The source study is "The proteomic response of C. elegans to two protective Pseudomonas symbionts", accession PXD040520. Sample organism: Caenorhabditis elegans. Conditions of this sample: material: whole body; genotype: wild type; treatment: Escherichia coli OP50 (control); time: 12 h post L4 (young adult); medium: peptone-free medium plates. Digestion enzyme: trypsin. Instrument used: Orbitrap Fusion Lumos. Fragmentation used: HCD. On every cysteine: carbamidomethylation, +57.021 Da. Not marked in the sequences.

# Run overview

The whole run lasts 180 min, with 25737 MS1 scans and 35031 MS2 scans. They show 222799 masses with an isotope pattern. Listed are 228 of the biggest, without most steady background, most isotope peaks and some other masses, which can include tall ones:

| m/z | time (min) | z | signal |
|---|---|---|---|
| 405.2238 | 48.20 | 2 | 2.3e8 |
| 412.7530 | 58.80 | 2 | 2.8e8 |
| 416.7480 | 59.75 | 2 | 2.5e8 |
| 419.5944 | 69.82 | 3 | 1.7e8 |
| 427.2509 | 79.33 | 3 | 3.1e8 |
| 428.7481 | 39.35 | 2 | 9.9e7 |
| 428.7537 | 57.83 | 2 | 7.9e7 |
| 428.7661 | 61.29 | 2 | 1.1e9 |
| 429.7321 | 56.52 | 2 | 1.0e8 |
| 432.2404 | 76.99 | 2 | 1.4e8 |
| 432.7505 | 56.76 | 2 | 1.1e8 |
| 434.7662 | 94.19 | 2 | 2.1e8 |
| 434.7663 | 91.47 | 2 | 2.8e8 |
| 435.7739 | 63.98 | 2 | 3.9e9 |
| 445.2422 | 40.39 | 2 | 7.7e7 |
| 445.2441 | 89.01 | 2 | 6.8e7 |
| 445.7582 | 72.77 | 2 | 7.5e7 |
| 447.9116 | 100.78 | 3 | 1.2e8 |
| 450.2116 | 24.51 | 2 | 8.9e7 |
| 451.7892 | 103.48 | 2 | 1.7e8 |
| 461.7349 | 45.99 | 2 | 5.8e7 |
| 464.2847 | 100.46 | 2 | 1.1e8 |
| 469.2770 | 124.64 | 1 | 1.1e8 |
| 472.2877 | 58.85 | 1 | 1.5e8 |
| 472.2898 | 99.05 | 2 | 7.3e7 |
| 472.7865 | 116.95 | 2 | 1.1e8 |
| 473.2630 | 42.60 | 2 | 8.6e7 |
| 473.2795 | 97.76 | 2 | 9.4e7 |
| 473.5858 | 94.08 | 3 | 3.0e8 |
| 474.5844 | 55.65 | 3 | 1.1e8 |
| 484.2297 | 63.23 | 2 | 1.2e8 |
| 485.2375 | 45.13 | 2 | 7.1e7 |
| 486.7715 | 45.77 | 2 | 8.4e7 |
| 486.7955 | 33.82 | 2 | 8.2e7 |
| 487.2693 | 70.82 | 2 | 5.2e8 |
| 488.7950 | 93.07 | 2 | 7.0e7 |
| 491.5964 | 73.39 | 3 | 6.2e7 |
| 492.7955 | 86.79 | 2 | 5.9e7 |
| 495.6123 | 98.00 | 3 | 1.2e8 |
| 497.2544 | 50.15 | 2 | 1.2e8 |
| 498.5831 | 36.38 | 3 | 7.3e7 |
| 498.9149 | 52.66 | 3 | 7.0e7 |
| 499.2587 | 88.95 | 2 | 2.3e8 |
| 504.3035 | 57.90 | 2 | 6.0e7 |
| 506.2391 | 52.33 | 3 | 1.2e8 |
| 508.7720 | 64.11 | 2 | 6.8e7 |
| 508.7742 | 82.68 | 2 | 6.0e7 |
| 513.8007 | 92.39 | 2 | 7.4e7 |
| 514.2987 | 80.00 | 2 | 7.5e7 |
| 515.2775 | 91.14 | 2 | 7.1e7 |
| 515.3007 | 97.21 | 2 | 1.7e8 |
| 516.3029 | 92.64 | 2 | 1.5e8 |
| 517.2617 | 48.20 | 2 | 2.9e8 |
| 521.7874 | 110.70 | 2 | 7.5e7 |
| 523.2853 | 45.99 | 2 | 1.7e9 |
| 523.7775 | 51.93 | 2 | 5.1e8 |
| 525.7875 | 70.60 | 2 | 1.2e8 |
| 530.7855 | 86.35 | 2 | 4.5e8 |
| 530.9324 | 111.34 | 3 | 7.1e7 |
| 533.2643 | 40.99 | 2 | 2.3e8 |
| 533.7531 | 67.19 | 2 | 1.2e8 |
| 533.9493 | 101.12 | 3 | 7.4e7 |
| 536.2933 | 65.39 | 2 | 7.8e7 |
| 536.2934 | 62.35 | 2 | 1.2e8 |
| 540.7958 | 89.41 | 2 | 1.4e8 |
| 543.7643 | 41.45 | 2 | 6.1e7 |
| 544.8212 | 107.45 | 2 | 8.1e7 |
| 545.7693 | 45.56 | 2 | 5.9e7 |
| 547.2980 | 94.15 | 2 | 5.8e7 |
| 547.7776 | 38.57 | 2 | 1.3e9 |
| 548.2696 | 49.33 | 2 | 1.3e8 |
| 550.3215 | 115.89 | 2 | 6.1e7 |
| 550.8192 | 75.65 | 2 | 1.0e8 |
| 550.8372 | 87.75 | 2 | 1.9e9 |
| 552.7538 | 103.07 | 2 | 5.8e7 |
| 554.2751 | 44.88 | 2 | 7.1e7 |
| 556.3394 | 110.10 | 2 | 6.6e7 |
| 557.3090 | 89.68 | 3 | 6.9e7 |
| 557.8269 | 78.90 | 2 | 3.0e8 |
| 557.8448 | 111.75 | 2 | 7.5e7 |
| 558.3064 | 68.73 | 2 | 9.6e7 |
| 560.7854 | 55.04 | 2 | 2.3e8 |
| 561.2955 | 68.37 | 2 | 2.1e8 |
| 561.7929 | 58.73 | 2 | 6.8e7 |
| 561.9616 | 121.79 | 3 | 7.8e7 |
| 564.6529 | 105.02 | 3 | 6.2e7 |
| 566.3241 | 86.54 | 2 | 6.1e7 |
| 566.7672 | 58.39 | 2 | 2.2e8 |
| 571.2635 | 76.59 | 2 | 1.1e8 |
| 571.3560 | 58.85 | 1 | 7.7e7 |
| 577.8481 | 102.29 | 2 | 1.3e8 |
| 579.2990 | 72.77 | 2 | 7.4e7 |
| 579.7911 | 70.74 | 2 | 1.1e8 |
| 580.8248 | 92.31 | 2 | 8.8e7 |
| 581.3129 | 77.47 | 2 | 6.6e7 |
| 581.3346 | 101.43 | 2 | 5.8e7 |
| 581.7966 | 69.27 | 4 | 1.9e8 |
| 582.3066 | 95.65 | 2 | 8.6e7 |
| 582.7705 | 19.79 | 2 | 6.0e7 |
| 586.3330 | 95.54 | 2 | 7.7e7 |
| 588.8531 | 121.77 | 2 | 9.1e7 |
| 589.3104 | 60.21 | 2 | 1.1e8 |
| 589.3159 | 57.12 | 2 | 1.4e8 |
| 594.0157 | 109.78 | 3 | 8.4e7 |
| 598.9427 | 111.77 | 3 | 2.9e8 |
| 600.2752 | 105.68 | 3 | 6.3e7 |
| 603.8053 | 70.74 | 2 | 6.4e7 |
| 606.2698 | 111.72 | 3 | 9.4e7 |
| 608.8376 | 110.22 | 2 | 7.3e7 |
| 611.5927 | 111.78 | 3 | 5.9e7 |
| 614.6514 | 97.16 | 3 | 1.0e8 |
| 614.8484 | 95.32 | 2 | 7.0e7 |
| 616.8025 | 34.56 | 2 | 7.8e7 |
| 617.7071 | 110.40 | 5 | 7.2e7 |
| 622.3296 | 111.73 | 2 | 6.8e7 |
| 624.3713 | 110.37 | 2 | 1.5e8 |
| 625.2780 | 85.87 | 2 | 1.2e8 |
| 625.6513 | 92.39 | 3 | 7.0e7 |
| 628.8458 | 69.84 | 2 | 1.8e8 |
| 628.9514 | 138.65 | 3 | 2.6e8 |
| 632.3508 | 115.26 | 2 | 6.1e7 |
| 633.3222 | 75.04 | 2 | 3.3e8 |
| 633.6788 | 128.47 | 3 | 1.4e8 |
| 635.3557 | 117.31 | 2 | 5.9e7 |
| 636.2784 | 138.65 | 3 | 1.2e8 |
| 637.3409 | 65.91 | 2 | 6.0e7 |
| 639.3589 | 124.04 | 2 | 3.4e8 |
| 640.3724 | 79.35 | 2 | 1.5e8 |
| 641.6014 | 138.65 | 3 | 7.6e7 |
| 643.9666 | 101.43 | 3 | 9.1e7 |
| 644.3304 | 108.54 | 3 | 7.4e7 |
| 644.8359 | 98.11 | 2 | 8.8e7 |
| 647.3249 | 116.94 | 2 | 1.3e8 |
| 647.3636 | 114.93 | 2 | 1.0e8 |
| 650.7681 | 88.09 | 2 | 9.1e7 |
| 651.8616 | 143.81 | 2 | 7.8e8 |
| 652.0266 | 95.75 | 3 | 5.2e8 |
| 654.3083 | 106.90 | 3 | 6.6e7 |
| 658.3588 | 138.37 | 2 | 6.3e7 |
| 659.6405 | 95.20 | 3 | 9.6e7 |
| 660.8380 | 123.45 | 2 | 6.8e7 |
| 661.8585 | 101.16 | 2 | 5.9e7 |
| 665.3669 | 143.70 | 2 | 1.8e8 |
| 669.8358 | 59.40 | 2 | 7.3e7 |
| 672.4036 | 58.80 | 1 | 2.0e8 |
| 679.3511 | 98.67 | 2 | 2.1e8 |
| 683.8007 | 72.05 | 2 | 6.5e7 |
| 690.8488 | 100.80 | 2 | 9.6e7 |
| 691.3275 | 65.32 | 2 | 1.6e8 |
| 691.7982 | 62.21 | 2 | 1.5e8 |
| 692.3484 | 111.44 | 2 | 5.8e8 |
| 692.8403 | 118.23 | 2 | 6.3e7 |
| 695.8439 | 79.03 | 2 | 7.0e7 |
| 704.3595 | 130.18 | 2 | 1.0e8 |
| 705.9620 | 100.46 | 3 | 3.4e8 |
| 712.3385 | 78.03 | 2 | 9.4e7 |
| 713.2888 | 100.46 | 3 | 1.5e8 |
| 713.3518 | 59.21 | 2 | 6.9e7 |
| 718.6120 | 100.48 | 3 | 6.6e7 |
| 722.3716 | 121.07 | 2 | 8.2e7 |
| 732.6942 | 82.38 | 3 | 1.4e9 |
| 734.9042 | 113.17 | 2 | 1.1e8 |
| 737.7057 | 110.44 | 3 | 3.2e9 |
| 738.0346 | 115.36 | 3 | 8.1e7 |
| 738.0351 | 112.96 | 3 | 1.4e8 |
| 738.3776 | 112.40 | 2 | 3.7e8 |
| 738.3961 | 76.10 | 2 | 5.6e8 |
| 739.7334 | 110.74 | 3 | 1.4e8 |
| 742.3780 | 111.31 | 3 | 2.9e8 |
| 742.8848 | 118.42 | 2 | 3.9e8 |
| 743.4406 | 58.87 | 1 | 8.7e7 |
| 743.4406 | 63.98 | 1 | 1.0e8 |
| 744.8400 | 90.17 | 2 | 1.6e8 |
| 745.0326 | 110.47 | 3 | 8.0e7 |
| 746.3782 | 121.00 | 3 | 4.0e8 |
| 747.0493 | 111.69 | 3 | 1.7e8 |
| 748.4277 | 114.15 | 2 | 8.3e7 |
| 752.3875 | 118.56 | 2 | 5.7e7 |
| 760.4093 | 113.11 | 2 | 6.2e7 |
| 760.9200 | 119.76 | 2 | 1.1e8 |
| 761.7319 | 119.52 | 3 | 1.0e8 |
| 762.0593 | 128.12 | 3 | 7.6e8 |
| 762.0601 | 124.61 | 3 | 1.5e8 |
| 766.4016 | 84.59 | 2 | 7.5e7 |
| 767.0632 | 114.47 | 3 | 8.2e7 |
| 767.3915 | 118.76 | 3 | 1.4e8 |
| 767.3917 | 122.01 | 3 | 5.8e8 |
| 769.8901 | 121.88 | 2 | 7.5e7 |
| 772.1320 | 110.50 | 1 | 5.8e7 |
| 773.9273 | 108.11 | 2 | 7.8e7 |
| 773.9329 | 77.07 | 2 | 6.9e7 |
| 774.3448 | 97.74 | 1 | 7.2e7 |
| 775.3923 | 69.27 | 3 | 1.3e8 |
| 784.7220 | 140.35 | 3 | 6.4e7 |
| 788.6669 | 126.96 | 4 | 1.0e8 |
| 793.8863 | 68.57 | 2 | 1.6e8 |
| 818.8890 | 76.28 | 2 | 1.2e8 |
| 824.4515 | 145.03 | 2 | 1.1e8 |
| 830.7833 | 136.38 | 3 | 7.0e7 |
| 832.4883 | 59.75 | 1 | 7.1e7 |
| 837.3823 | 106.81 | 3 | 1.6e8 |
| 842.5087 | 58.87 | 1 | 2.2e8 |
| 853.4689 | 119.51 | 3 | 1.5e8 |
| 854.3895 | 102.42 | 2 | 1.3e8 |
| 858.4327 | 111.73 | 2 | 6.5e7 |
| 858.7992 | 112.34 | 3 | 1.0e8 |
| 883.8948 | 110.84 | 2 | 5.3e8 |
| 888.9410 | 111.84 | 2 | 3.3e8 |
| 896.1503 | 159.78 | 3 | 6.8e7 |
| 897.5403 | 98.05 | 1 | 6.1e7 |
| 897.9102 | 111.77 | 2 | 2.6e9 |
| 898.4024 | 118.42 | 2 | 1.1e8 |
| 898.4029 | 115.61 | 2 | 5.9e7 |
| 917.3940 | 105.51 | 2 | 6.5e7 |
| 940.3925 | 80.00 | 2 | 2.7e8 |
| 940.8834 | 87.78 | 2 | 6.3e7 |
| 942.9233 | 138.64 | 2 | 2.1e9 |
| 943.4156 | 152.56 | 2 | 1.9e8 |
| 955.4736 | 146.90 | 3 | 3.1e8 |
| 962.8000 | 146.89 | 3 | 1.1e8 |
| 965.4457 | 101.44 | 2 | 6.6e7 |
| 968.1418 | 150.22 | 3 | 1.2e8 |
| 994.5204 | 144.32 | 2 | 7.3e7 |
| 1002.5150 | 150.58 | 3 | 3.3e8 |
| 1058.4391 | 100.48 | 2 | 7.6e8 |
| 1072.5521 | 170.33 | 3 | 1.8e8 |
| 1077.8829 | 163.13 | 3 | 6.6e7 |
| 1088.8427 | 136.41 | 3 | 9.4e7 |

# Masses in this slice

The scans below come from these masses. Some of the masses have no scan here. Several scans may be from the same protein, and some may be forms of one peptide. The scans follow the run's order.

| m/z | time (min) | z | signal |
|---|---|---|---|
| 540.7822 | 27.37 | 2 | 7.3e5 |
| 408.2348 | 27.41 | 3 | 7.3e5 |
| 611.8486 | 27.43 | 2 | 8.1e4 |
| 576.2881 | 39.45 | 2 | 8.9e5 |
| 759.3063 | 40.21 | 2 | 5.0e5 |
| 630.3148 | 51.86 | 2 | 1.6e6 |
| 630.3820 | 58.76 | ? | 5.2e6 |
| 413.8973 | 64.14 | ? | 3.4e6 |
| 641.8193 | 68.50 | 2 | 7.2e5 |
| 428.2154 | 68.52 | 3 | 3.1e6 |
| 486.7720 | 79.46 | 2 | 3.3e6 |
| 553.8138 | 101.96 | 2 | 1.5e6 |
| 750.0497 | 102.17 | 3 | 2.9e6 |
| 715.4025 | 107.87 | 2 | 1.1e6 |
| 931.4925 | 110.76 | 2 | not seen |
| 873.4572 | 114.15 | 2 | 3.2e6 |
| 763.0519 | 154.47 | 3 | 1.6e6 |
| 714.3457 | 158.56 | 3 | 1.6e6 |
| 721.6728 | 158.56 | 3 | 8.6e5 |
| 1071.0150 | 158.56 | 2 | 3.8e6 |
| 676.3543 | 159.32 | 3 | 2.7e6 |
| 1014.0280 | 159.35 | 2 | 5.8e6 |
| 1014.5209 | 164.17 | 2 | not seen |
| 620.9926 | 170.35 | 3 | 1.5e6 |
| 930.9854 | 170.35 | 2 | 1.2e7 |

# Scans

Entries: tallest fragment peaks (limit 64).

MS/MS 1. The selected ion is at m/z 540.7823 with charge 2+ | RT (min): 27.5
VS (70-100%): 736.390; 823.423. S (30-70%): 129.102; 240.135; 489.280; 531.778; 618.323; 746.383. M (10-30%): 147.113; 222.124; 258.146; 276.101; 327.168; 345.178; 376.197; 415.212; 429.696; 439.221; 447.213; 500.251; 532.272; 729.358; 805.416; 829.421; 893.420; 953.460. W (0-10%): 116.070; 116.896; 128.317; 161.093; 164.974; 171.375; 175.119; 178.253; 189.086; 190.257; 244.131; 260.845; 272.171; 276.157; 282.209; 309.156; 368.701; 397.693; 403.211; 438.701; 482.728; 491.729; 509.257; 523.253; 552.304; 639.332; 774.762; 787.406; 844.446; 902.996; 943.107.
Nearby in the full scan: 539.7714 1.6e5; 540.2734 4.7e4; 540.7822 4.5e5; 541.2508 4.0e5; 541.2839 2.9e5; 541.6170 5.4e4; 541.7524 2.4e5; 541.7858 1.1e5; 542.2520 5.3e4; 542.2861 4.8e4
Best hit: EKSPSLYEK
Confidence: very strong
Source protein: Fatty-acid and retinol-binding protein 2 (far-2, P34383)
Assignments:
mz,ion
147.113,y(1)+
276.157,y(2)+
439.221,y(3)+
552.304,y(4)+
639.332,y(5)+
736.390,y(6)+
368.701,y(6)++
823.423,y(7)+
258.146,b(2)+
345.178,b(3)+
805.416,b(7)+
403.211,b(7)++
129.102,y(1)-H2O+
240.135,b(2)-H2O+
327.168,b(3)-H2O+
787.406,b(7)-H2O+
531.778,p-H2O++
532.272,p-NH3++
Further peaks fit a co-eluting peptide: STM(ox)QELNSR [z=2] - y(1)+ 175.119, b(2)+ 189.086, y(3)+ 376.197, y(4)+ 489.280, y(5)+ 618.323, y(6)+ 746.383, y(7)+ 893.420

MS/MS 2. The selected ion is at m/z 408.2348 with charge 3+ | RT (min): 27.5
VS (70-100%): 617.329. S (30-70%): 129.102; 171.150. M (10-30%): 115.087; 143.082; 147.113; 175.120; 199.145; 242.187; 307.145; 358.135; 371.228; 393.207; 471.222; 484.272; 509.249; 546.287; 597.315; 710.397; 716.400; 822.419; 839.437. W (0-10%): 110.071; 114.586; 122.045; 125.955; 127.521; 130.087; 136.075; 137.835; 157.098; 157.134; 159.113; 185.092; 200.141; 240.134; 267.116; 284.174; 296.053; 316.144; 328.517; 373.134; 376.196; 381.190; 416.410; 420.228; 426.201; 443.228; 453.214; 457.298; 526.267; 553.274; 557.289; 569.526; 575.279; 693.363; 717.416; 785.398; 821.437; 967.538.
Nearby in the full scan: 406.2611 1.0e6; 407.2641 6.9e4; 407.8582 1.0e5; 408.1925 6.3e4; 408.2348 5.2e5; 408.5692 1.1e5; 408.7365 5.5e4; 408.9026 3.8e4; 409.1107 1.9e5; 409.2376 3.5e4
Best hit: AALKELAQNHK
Confidence: very strong
Source protein: Fatty-acid and retinol-binding protein 2 (far-2, P34383)
Assignments:
mz,ion
147.113,y(1)+
284.174,y(2)+
526.267,y(4)+
597.315,y(5)+
710.397,y(6)+
839.437,y(7)+
420.228,y(7)++
967.538,y(8)+
484.272,y(8)++
143.082,b(2)+
129.102,y(1)-H2O+
130.087,y(1)-NH3+
381.190,y(3)-NH3+
509.249,y(4)-NH3+
693.363,y(6)-NH3+
821.437,y(7)-H2O+
822.419,y(7)-NH3+
115.087,a(2)+
371.228,int. LKE
110.071,H immonium

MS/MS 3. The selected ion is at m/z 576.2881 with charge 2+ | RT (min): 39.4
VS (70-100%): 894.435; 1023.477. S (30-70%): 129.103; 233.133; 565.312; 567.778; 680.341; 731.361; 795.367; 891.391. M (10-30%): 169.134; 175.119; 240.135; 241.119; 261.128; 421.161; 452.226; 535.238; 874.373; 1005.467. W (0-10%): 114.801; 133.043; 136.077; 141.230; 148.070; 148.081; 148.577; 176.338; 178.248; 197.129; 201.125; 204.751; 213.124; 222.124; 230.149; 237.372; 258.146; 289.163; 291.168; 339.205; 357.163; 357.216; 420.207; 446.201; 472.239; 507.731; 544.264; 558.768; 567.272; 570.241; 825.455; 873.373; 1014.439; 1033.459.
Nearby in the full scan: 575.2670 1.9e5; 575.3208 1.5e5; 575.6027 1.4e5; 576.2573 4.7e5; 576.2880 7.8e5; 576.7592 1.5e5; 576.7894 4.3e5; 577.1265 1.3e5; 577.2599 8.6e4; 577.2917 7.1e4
Best hit: KEVDDLYNR
Confidence: very strong
Source protein: Signal peptidase complex subunit 2 (spcs-2, Q9XWW1)
Assignments:
mz,ion
175.119,y(1)+
289.163,y(2)+
452.226,y(3)+
565.312,y(4)+
680.341,y(5)+
795.367,y(6)+
894.435,y(7)+
1023.477,y(8)+
258.146,b(2)+
357.216,b(3)+
472.239,b(4)+
1005.467,y(8)-H2O+
240.135,b(2)-H2O+
241.119,b(2)-NH3+
339.205,b(3)-H2O+
570.241,b(5)-NH3+
230.149,a(2)+
567.778,p-NH3++
136.077,Y immonium
Further peaks fit a co-eluting peptide: M(ox)ICPVDESGK [z=2] - b(2)+ 261.128, y(3)+ 291.168, b(3)+ 421.161, y(5)+ 535.238, y(7)+ 731.361, y(8)+ 891.391

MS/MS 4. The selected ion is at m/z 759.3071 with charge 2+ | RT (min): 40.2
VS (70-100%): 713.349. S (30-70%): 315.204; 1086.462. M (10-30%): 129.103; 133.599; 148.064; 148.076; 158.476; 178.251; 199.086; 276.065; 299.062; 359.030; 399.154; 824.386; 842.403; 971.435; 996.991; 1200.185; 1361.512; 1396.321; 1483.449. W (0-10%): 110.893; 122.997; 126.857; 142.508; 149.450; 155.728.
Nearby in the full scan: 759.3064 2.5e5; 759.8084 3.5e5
Best hit: GVDCDEEPEGDPAK
Confidence: strong
Source protein: DNA-directed RNA polymerases I and III subunit RPAC1 (rpac-40, Q9UAY9)
Assignments:
mz,ion
315.204,y(3)+
713.349,y(7)+
971.435,y(9)+
1086.462,y(10)+
1361.512,y(12)+
824.386,y(8)-H2O+
129.103,a(2)+
276.065,int. DC
399.154,int. PEGD

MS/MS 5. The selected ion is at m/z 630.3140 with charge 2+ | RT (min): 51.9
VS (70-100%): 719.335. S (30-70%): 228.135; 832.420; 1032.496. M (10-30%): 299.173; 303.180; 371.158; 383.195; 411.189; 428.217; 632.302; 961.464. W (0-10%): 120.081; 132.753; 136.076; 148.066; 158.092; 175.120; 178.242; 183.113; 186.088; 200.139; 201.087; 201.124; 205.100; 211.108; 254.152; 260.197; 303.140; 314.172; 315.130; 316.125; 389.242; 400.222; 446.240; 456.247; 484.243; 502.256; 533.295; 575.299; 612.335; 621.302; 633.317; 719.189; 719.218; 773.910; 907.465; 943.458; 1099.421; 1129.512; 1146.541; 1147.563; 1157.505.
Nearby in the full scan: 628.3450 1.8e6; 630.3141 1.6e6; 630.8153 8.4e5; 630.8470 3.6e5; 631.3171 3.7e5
Best hit: LNAEISGEAAER
Confidence: very strong
Source protein: DNA-directed RNA polymerases I and III subunit RPAC1 (rpac-40, Q9UAY9)
Assignments:
mz,ion
175.120,y(1)+
446.240,y(4)+
632.302,y(6)+
719.335,y(7)+
832.420,y(8)+
961.464,y(9)+
1032.496,y(10)+
1146.541,y(11)+
228.135,b(2)+
299.173,b(3)+
428.217,b(4)+
158.092,y(1)-NH3+
943.458,y(9)-H2O+
1129.512,y(11)-NH3+
211.108,b(2)-NH3+
411.189,b(4)-NH3+
200.139,a(2)+
400.222,a(4)+
183.113,int. IS-H2O
186.088,int. NA
201.087,int. AE
201.124,int. IS
314.172,int. AEI
315.130,int. NAE

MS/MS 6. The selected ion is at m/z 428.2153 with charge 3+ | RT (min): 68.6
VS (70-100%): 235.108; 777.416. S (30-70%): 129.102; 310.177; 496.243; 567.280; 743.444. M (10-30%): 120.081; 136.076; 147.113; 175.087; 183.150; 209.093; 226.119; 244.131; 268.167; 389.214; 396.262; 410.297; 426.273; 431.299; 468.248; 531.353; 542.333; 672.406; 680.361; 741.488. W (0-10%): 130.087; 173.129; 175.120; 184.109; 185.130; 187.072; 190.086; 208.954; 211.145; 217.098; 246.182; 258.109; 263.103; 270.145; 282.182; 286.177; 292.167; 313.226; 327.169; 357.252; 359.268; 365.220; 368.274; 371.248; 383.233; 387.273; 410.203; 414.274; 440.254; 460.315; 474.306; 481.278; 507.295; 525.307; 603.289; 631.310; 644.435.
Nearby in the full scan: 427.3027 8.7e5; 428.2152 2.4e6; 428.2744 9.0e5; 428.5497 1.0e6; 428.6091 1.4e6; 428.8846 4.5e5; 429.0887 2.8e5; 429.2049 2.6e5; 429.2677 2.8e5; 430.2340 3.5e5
Best hit: DFDKPLAGEYK
Confidence: very strong
Source protein: Ig-like domain-containing protein (zig-12, Q21465)
Assignments:
mz,ion
147.113,y(1)+
310.177,y(2)+
496.243,y(4)+
567.280,y(5)+
680.361,y(6)+
777.416,y(7)+
389.214,y(7)++
263.103,b(2)+
129.102,y(1)-H2O+
130.087,y(1)-NH3+
292.167,y(2)-H2O+
235.108,a(2)+
183.150,int. PL-CO
185.130,int. LA
187.072,int. GE
211.145,int. PL
244.131,int. DK
258.109,int. AGE
282.182,int. PLA
468.248,int. PLAGE
631.310,int. PLAGEY
120.081,F immonium
136.076,Y immonium

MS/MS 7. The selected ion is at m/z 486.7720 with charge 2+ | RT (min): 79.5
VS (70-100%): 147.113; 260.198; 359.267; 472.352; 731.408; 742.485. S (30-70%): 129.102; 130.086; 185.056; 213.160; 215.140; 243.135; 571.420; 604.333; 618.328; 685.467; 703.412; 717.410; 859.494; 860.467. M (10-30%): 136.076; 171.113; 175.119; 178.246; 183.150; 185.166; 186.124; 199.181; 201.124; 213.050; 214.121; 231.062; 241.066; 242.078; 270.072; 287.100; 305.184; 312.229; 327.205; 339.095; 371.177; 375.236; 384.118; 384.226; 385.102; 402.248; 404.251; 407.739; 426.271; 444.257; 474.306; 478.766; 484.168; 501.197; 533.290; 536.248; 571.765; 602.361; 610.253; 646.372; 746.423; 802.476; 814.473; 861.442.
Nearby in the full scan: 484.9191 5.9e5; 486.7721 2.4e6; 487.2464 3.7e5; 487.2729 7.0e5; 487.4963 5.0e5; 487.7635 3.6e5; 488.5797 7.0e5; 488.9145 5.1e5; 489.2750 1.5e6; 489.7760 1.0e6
Best hit: DN(deam)GNVIVIK
Confidence: very strong
Source protein: Ig-like domain-containing protein (zig-12, Q21465)
Assignments:
mz,ion
147.113,y(1)+
260.198,y(2)+
359.267,y(3)+
472.352,y(4)+
571.420,y(5)+
685.467,y(6)+
742.485,y(7)+
231.062,b(2)+
501.197,b(5)+
129.102,y(1)-H2O+
130.086,y(1)-NH3+
213.050,b(2)-H2O+
270.072,b(3)-H2O+
384.118,b(4)-H2O+
385.102,b(4)-NH3+
484.168,b(5)-NH3+
287.100,int. N(deam)GN
312.229,int. VIV
327.205,int. NVI
384.226,int. GNVI
426.271,int. NVIV

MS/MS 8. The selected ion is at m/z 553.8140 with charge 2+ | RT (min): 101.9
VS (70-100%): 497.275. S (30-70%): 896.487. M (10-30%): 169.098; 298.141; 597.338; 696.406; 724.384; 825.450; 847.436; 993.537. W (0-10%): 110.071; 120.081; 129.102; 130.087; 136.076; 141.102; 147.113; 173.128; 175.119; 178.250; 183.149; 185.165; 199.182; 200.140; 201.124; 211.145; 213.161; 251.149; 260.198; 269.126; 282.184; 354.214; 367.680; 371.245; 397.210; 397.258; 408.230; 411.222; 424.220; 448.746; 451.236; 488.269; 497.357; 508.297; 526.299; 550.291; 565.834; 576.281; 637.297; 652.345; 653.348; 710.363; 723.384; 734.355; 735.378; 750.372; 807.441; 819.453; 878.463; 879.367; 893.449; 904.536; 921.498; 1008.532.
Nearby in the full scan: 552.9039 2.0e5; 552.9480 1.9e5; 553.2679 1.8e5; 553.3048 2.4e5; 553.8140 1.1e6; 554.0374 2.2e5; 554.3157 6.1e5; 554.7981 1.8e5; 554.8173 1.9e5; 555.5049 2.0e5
Best hit: IPAEVAEHLK
Confidence: very strong
Source protein: Fatty-acid and retinol-binding protein 2 (far-2, P34383)
Assignments:
mz,ion
147.113,y(1)+
260.198,y(2)+
397.258,y(3)+
526.299,y(4)+
597.338,y(5)+
696.406,y(6)+
825.450,y(7)+
896.487,y(8)+
448.746,y(8)++
993.537,y(9)+
497.275,y(9)++
211.145,b(2)+
282.184,b(3)+
411.222,b(4)+
847.436,b(8)+
424.220,b(8)++
129.102,y(1)-H2O+
130.087,y(1)-NH3+
807.441,y(7)-H2O+
488.269,y(9)-H2O++
183.149,a(2)+
141.102,int. PA-CO
169.098,int. PA
251.149,int. HL
298.141,int. PAE
397.210,int. PAEV
110.071,H immonium

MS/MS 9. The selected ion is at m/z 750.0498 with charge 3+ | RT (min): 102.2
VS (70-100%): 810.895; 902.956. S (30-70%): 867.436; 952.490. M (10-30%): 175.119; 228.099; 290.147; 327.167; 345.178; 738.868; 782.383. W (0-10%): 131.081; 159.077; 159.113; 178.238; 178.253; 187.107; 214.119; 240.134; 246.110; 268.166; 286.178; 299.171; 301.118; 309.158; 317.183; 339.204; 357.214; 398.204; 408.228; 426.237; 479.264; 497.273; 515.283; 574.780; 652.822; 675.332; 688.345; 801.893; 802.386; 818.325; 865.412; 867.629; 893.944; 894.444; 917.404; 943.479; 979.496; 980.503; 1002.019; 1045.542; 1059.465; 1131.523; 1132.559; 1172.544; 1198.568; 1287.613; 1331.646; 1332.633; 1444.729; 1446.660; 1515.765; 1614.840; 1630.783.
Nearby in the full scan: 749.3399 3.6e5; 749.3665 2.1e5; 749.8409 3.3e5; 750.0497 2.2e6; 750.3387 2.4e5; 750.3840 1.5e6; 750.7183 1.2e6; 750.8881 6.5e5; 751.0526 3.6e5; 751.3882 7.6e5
Best hit: SASVVAIGSTAGVTLVCNRDDR
Confidence: very strong
Source protein: Uterine Lumin Expressed/locailized (ule-3, Q18947)
Assignments:
mz,ion
175.119,y(1)+
290.147,y(2)+
574.780,y(9)++
652.822,y(11)++
688.345,y(12)++
738.868,y(13)++
782.383,y(14)++
810.895,y(15)++
867.436,y(16)++
902.956,y(17)++
952.490,y(18)++
1002.019,y(19)++
1045.542,y(20)++
159.077,b(2)+
246.110,b(3)+
345.178,b(4)+
515.283,b(6)+
818.325,y(6)-NH3+
1131.523,y(9)-NH3+
1287.613,y(11)-NH3+
801.893,y(15)-H2O++
802.386,y(15)-NH3++
893.944,y(17)-H2O++
894.444,y(17)-NH3++
943.479,y(18)-H2O++
228.099,b(3)-H2O+
327.167,b(4)-H2O+
426.237,b(5)-H2O+
497.273,b(6)-H2O+
131.081,a(2)+
317.183,a(4)+
159.113,int. SV-CO
187.107,int. SV
268.166,int. SVV-H2O
286.178,int. SVV
357.214,int. ASVV

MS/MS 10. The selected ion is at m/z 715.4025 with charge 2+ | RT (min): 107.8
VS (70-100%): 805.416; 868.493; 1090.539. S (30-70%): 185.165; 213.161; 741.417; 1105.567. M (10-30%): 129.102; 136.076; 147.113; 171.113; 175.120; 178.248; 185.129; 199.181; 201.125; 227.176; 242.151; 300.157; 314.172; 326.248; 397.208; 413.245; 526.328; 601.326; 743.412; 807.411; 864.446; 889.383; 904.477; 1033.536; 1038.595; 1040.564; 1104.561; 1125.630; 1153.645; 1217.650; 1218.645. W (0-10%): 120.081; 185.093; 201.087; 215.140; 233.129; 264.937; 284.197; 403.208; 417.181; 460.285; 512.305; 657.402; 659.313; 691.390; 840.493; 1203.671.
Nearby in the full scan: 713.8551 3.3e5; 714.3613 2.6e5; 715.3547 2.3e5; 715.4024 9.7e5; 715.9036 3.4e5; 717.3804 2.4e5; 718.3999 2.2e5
Best hit: VLIAEVPTM(ox)ALEK
Confidence: very strong
Source protein: DNA-directed RNA polymerases I and III subunit RPAC1 (rpac-40, Q9UAY9)
Assignments:
mz,ion
147.113,y(1)+
460.285,y(4)+
805.416,y(7)+
403.208,y(7)++
904.477,y(8)+
1033.536,y(9)+
1104.561,y(10)+
1217.650,y(11)+
213.161,b(2)+
326.248,b(3)+
526.328,b(5)+
129.102,y(1)-H2O+
741.417,y(7)-CH4SO+
1040.564,y(10)-CH4SO+
1153.645,y(11)-CH4SO+
185.165,a(2)+
300.157,int. AEV
314.172,int. IAE
397.208,int. AEVP
413.245,int. IAEV
417.181,int. PTM(ox)A
659.313,int. PTM(ox)ALE
1105.567,y(10)+ 13C
1218.645,y(11)+ 13C

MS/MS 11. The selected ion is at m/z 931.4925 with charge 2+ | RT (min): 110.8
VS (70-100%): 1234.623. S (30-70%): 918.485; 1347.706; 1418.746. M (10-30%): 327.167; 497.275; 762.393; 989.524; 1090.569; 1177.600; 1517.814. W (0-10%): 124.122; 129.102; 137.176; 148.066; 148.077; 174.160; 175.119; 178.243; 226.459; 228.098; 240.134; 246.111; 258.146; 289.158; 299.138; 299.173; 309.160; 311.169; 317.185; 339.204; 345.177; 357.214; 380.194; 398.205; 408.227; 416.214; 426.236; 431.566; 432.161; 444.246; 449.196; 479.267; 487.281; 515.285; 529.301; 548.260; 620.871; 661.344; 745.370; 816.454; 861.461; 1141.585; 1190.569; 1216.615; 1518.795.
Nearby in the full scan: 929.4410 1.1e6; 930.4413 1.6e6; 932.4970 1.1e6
Against scan 9, this peptide measures about 386.16 Da lighter. Recurring here: scan 9's b(3)+, b(4)+, b(6)+ and y(1)+.
Best hit: SASVVAIGSTAGVTLVCNR
Confidence: very strong
Source protein: Uterine Lumin Expressed/locailized (ule-3, Q18947)
Assignments:
mz,ion
175.119,y(1)+
449.196,y(3)+
548.260,y(4)+
661.344,y(5)+
762.393,y(6)+
861.461,y(7)+
918.485,y(8)+
989.524,y(9)+
1090.569,y(10)+
1177.600,y(11)+
1234.623,y(12)+
1347.706,y(13)+
1418.746,y(14)+
1517.814,y(15)+
246.111,b(3)+
345.177,b(4)+
444.246,b(5)+
515.285,b(6)+
745.370,y(6)-NH3+
1216.615,y(12)-H2O+
228.098,b(3)-H2O+
327.167,b(4)-H2O+
426.236,b(5)-H2O+
497.275,b(6)-H2O+
317.185,a(4)+
240.134,int. ASV-H2O
258.146,int. ASV
357.214,int. ASVV

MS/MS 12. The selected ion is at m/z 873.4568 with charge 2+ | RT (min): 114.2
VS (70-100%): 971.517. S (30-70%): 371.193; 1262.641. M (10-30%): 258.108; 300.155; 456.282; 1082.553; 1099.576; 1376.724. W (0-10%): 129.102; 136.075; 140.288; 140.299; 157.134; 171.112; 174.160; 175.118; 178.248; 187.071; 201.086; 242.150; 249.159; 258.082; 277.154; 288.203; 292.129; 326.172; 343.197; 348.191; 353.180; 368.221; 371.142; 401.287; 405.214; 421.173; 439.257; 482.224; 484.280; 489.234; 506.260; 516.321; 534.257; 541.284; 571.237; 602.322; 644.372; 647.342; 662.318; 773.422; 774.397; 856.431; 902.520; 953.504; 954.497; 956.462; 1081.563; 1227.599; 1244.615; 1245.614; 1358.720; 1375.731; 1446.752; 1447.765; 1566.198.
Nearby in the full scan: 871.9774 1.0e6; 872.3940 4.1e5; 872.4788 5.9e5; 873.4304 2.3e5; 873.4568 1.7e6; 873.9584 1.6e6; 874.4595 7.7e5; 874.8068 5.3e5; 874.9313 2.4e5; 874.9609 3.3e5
Best hit: LGEAIYQPTEQDILR
Confidence: very strong
Source protein: Guanine nucleotide-binding protein G(o) subunit alpha (goa-1, P51875)
Assignments:
mz,ion
175.118,y(1)+
288.203,y(2)+
401.287,y(3)+
516.321,y(4)+
644.372,y(5)+
773.422,y(6)+
971.517,y(8)+
1099.576,y(9)+
1262.641,y(10)+
1375.731,y(11)+
1446.752,y(12)+
171.112,b(2)+
300.155,b(3)+
371.193,b(4)+
484.280,b(5)+
647.342,b(6)+
953.504,y(8)-H2O+
954.497,y(8)-NH3+
1081.563,y(9)-H2O+
1082.553,y(9)-NH3+
541.284,y(9)-H2O++
1244.615,y(10)-H2O+
1245.614,y(10)-NH3+
353.180,b(4)-H2O+
956.462,b(9)-NH3+
343.197,a(4)+
456.282,a(5)+
187.071,int. GE
201.086,int. EA
249.159,int. IY-CO
258.108,int. EQ
277.154,int. IY
292.129,int. YQ
348.191,int. AIY
405.214,int. IYQ
571.237,int. PTEQD
136.075,Y immonium
1376.724,y(11)+ 13C
1447.765,y(12)+ 13C

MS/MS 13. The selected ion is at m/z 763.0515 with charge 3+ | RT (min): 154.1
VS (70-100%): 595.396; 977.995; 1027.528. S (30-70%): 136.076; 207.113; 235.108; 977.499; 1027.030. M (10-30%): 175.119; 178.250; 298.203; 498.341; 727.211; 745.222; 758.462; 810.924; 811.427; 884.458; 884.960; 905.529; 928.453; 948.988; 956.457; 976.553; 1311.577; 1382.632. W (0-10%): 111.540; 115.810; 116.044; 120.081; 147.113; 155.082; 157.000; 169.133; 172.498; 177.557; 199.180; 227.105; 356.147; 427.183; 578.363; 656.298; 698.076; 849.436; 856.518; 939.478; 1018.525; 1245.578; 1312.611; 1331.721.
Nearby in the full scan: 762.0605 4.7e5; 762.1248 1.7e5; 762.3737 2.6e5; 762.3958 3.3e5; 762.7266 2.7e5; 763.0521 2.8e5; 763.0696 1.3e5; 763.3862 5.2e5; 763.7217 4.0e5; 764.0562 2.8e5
Best hit: no peptide assigned

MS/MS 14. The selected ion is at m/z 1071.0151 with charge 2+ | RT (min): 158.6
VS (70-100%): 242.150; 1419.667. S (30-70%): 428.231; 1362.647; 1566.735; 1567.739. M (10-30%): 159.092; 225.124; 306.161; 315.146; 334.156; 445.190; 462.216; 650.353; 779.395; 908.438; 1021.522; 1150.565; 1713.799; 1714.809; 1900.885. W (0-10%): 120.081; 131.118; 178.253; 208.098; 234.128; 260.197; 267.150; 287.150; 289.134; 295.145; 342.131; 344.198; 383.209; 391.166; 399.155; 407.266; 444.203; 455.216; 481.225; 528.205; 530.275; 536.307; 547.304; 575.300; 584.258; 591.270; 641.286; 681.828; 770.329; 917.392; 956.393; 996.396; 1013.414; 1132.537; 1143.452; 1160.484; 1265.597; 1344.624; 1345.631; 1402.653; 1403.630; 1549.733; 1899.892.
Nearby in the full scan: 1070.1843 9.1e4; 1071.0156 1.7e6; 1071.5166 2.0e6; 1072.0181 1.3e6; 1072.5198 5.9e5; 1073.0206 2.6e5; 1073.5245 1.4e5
Best hit: IQWFFGPDELEENEFLK
Confidence: very strong
Source protein: Ig-like domain-containing protein (zig-12, Q21465)
Assignments:
mz,ion
260.197,y(2)+
407.266,y(3)+
536.307,y(4)+
650.353,y(5)+
908.438,y(7)+
1021.522,y(8)+
1150.565,y(9)+
1265.597,y(10)+
681.828,y(11)++
1419.667,y(12)+
1566.735,y(13)+
1713.799,y(14)+
1899.892,y(15)+
242.150,b(2)+
428.231,b(3)+
575.300,b(4)+
779.395,b(6)+
1362.647,b(11)+
1402.653,y(12)-NH3+
225.124,b(2)-NH3+
1344.624,b(11)-H2O+
547.304,a(4)+
267.150,int. FF-CO
287.150,int. QW-CO
295.145,int. FF
306.161,int. WF-CO
315.146,int. QW
334.156,int. WF
342.131,int. PDE
399.155,int. GPDE
455.216,int. PDEL
462.216,int. QWF
481.225,int. WFF
584.258,int. PDELE
120.081,F immonium
159.092,W immonium
1345.631,b(11)-H2O+ 13C
1567.739,y(13)+ 13C
1714.809,y(14)+ 13C
1900.885,y(15)+ 13C

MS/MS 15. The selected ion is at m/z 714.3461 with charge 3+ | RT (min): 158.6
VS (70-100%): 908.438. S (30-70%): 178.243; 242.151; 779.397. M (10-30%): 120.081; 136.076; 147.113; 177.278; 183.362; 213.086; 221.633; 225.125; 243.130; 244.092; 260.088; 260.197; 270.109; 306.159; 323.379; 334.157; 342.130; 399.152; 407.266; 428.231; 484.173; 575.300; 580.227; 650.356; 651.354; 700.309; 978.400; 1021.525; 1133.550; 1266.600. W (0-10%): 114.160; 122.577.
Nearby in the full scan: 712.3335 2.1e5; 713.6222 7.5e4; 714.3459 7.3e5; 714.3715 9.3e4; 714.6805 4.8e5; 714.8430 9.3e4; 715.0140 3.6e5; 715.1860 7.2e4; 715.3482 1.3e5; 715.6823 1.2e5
The same neutral mass as scan 14, in a different charge state and at about the same time. Shared peaks include that scan's b(3)+, b(4)+, b(6)+, y(2)+, y(3)+, y(5)+, y(7)+ and y(8)+.
Best hit: IQWFFGPDELEENEFLK
Confidence: very strong
Source protein: Ig-like domain-containing protein (zig-12, Q21465)
Assignments:
mz,ion
147.113,y(1)+
260.197,y(2)+
407.266,y(3)+
650.356,y(5)+
908.438,y(7)+
1021.525,y(8)+
242.151,b(2)+
428.231,b(3)+
575.300,b(4)+
779.397,b(6)+
1133.550,y(9)-NH3+
225.125,b(2)-NH3+
213.086,int. PD
244.092,int. EN
270.109,int. GPD
306.159,int. WF-CO
334.157,int. WF
342.130,int. PDE
399.152,int. GPDE
120.081,F immonium

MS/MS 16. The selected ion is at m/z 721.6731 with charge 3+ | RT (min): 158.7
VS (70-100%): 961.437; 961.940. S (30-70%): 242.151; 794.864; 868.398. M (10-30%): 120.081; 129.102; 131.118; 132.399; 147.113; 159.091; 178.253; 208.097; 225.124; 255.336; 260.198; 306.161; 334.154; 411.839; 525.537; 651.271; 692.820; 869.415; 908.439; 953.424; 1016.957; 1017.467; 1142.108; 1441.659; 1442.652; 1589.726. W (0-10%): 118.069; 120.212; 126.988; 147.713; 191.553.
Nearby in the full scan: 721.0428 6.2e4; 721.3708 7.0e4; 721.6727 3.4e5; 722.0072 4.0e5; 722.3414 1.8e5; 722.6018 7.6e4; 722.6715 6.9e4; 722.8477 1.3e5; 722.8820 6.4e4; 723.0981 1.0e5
Relative to scan 15, this peptide measures about 21.98 Da heavier. Recurring here: that scan's b(2)+, y(1)+, y(2)+ and y(7)+.
Best hit: IQWFFGPDELEENEFLK, carrying a sodium ion in place of a proton (+21.982 Da) at an undetermined site
Confidence: strong
Source protein: Ig-like domain-containing protein (zig-12, Q21465)
Assignments:
mz,ion
147.113,y(1)+
260.198,y(2)+
908.439,y(7)+
692.820,y(11)++
1441.659,y(12)+
794.864,y(13)++
868.398,y(14)++
961.437,y(15)++
242.151,b(2)+
129.102,y(1)-H2O+
1016.957,y(16)-NH3++
225.124,b(2)-NH3+
306.161,int. WF-CO
334.154,int. WF
120.081,F immonium
159.091,W immonium
961.940,y(15)++ 13C
1017.467,y(16)-NH3++ 13C
1442.652,y(12)+ 13C

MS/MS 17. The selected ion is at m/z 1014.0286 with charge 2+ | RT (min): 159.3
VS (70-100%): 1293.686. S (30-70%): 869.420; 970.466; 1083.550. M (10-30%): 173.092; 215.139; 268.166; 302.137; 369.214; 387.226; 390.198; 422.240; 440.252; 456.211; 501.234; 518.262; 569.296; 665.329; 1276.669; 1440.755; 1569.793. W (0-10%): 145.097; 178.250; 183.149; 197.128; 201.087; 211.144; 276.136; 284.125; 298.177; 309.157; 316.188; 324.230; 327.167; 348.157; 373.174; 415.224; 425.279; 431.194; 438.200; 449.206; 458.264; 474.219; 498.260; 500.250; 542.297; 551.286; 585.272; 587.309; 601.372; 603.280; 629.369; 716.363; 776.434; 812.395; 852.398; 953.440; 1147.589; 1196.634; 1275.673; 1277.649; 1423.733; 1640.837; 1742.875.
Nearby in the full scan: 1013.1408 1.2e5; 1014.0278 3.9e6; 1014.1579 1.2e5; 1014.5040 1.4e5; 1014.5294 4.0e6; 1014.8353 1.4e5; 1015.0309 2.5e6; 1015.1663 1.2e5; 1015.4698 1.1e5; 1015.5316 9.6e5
Best hit: ATITAEFPILTGFFQNEK
Confidence: very strong
Source protein: Fatty-acid and retinol-binding protein 2 (far-2, P34383)
Assignments:
mz,ion
390.198,y(3)+
518.262,y(4)+
665.329,y(5)+
812.395,y(6)+
869.420,y(7)+
970.466,y(8)+
1083.550,y(9)+
1196.634,y(10)+
1293.686,y(11)+
1440.755,y(12)+
1569.793,y(13)+
1640.837,y(14)+
173.092,b(2)+
387.226,b(4)+
458.264,b(5)+
587.309,b(6)+
373.174,y(3)-NH3+
500.250,y(4)-H2O+
501.234,y(4)-NH3+
852.398,y(7)-NH3+
953.440,y(8)-NH3+
1275.673,y(11)-H2O+
1276.669,y(11)-NH3+
1423.733,y(12)-NH3+
268.166,b(3)-H2O+
369.214,b(4)-H2O+
440.252,b(5)-H2O+
569.296,b(6)-H2O+
716.363,b(7)-H2O+
145.097,a(2)+
183.149,int. PI-CO
197.128,int. TI-H2O
201.087,int. AE
211.144,int. PI
215.139,int. TI
276.136,int. FQ
284.125,int. TAE-H2O
298.177,int. TIT-H2O
302.137,int. TAE
316.188,int. TIT
324.230,int. PIL
348.157,int. AEF
425.279,int. PILT
449.206,int. TAEF
629.369,int. PILTGF

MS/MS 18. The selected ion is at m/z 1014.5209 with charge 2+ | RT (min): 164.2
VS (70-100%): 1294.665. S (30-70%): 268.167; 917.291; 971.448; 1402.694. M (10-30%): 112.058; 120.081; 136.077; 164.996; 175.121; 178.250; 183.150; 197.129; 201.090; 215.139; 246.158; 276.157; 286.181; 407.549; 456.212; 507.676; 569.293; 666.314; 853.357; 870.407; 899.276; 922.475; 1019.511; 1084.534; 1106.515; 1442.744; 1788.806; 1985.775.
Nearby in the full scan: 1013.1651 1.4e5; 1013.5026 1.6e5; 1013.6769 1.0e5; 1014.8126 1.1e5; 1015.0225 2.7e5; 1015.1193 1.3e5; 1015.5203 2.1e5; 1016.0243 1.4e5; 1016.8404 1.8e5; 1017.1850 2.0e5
Against scan 17, this peptide measures about 0.98 Da heavier. Moved by the same mass: that scan's y(5)+ to 666.314, y(7)+ to 870.407, y(8)+ to 971.448, y(9)+ to 1084.534, y(11)+ to 1294.665.
Best hit: ATITAEFPILTGFFQN(deam)EK
Confidence: strong
Source protein: Fatty-acid and retinol-binding protein 2 (far-2, P34383)
Assignments:
mz,ion
276.157,y(2)+
666.314,y(5)+
870.407,y(7)+
971.448,y(8)+
1084.534,y(9)+
1294.665,y(11)+
286.181,b(3)+
268.167,b(3)-H2O+
569.293,b(6)-H2O+
197.129,int. TI-H2O
201.090,int. AE
215.139,int. TI
120.081,F immonium

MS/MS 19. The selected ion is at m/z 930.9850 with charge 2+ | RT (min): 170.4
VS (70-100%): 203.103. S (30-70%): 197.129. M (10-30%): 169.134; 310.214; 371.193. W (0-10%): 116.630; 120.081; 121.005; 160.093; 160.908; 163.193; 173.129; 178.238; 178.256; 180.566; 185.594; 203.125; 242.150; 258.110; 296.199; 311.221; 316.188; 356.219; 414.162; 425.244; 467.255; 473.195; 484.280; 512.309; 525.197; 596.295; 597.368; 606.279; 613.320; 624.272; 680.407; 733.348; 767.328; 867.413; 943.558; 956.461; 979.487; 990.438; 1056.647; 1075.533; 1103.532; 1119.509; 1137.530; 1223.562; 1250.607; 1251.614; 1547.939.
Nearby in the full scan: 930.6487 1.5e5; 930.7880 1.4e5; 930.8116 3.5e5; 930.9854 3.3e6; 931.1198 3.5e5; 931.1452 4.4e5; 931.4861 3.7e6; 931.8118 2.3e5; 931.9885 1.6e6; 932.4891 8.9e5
Best hit: IQEILEDDFFVPVIPS
Confidence: very strong
Source protein: Uterine Lumin Expressed/locailized (ule-3, Q18947)
Assignments:
mz,ion
203.103,y(2)+
316.188,y(3)+
512.309,y(5)+
242.150,b(2)+
371.193,b(3)+
484.280,b(4)+
597.368,b(5)+
956.461,b(8)+
1103.532,b(9)+
1250.607,b(10)+
467.255,b(4)-NH3+
1075.533,a(9)+
169.134,int. VP-CO
197.129,int. VP
258.110,int. QE
296.199,int. VPV
310.214,int. PVI
356.219,int. EIL
525.197,int. DDFF
120.081,F immonium
1251.614,b(10)+ 13C

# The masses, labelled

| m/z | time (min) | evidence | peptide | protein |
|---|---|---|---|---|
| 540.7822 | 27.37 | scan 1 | EKSPSLYEK | far-2 |
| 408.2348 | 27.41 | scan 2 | AALKELAQNHK | far-2 |
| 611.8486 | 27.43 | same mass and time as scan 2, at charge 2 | AALKELAQNHK | far-2 |
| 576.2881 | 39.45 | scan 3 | KEVDDLYNR | spcs-2 |
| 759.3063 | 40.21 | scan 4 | GVDCDEEPEGDPAK | rpac-40 |
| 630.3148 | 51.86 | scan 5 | LNAEISGEAAER | rpac-40 |
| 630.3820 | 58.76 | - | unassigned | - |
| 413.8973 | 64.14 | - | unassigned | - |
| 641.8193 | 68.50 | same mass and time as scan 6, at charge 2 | DFDKPLAGEYK | zig-12 |
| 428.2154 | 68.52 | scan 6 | DFDKPLAGEYK | zig-12 |
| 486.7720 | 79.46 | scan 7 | DN(deam)GNVIVIK | zig-12 |
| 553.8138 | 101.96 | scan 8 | IPAEVAEHLK | far-2 |
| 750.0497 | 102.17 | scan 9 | SASVVAIGSTAGVTLVCNRDDR | ule-3 |
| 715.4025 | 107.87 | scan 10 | VLIAEVPTM(ox)ALEK | rpac-40 |
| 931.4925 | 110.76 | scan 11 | SASVVAIGSTAGVTLVCNR | ule-3 |
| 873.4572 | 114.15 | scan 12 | LGEAIYQPTEQDILR | goa-1 |
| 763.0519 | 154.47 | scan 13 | unassigned | - |
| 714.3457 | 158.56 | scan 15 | IQWFFGPDELEENEFLK | zig-12 |
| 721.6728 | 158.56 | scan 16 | IQWFFGPDELEENEFLK with a sodium ion in place of a proton (+21.982 Da) (unlocalised) | zig-12 |
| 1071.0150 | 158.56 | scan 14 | IQWFFGPDELEENEFLK | zig-12 |
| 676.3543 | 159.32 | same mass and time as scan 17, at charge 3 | ATITAEFPILTGFFQNEK | far-2 |
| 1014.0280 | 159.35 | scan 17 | ATITAEFPILTGFFQNEK | far-2 |
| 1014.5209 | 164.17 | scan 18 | ATITAEFPILTGFFQN(deam)EK | far-2 |
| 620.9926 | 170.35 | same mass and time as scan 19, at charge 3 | IQEILEDDFFVPVIPS | ule-3 |
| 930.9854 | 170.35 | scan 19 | IQEILEDDFFVPVIPS | ule-3 |

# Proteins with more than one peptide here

- Scans 1, 2, 8, 17 and 18: 4 peptides of Fatty-acid and retinol-binding protein 2 (far-2, P34383). These scans cover residues 38-47, 55-65, 79-87 and 155-172 of its 182 residues.
- Scans 4, 5 and 10: 3 peptides of DNA-directed RNA polymerases I and III subunit RPAC1 (rpac-40, Q9UAY9). These scans cover residues 86-98, 143-156 and 262-273 of its 366 residues.
- Scans 6, 7, 14, 15 and 16: 3 peptides of Ig-like domain-containing protein (zig-12, Q21465). These scans cover residues 33-49, 68-78 and 112-120 of its 197 residues.
- Scans 9, 11 and 19: 3 peptides of Uterine Lumin Expressed/locailized (ule-3, Q18947). These scans cover residues 121-142 and 192-207 of its 317 residues.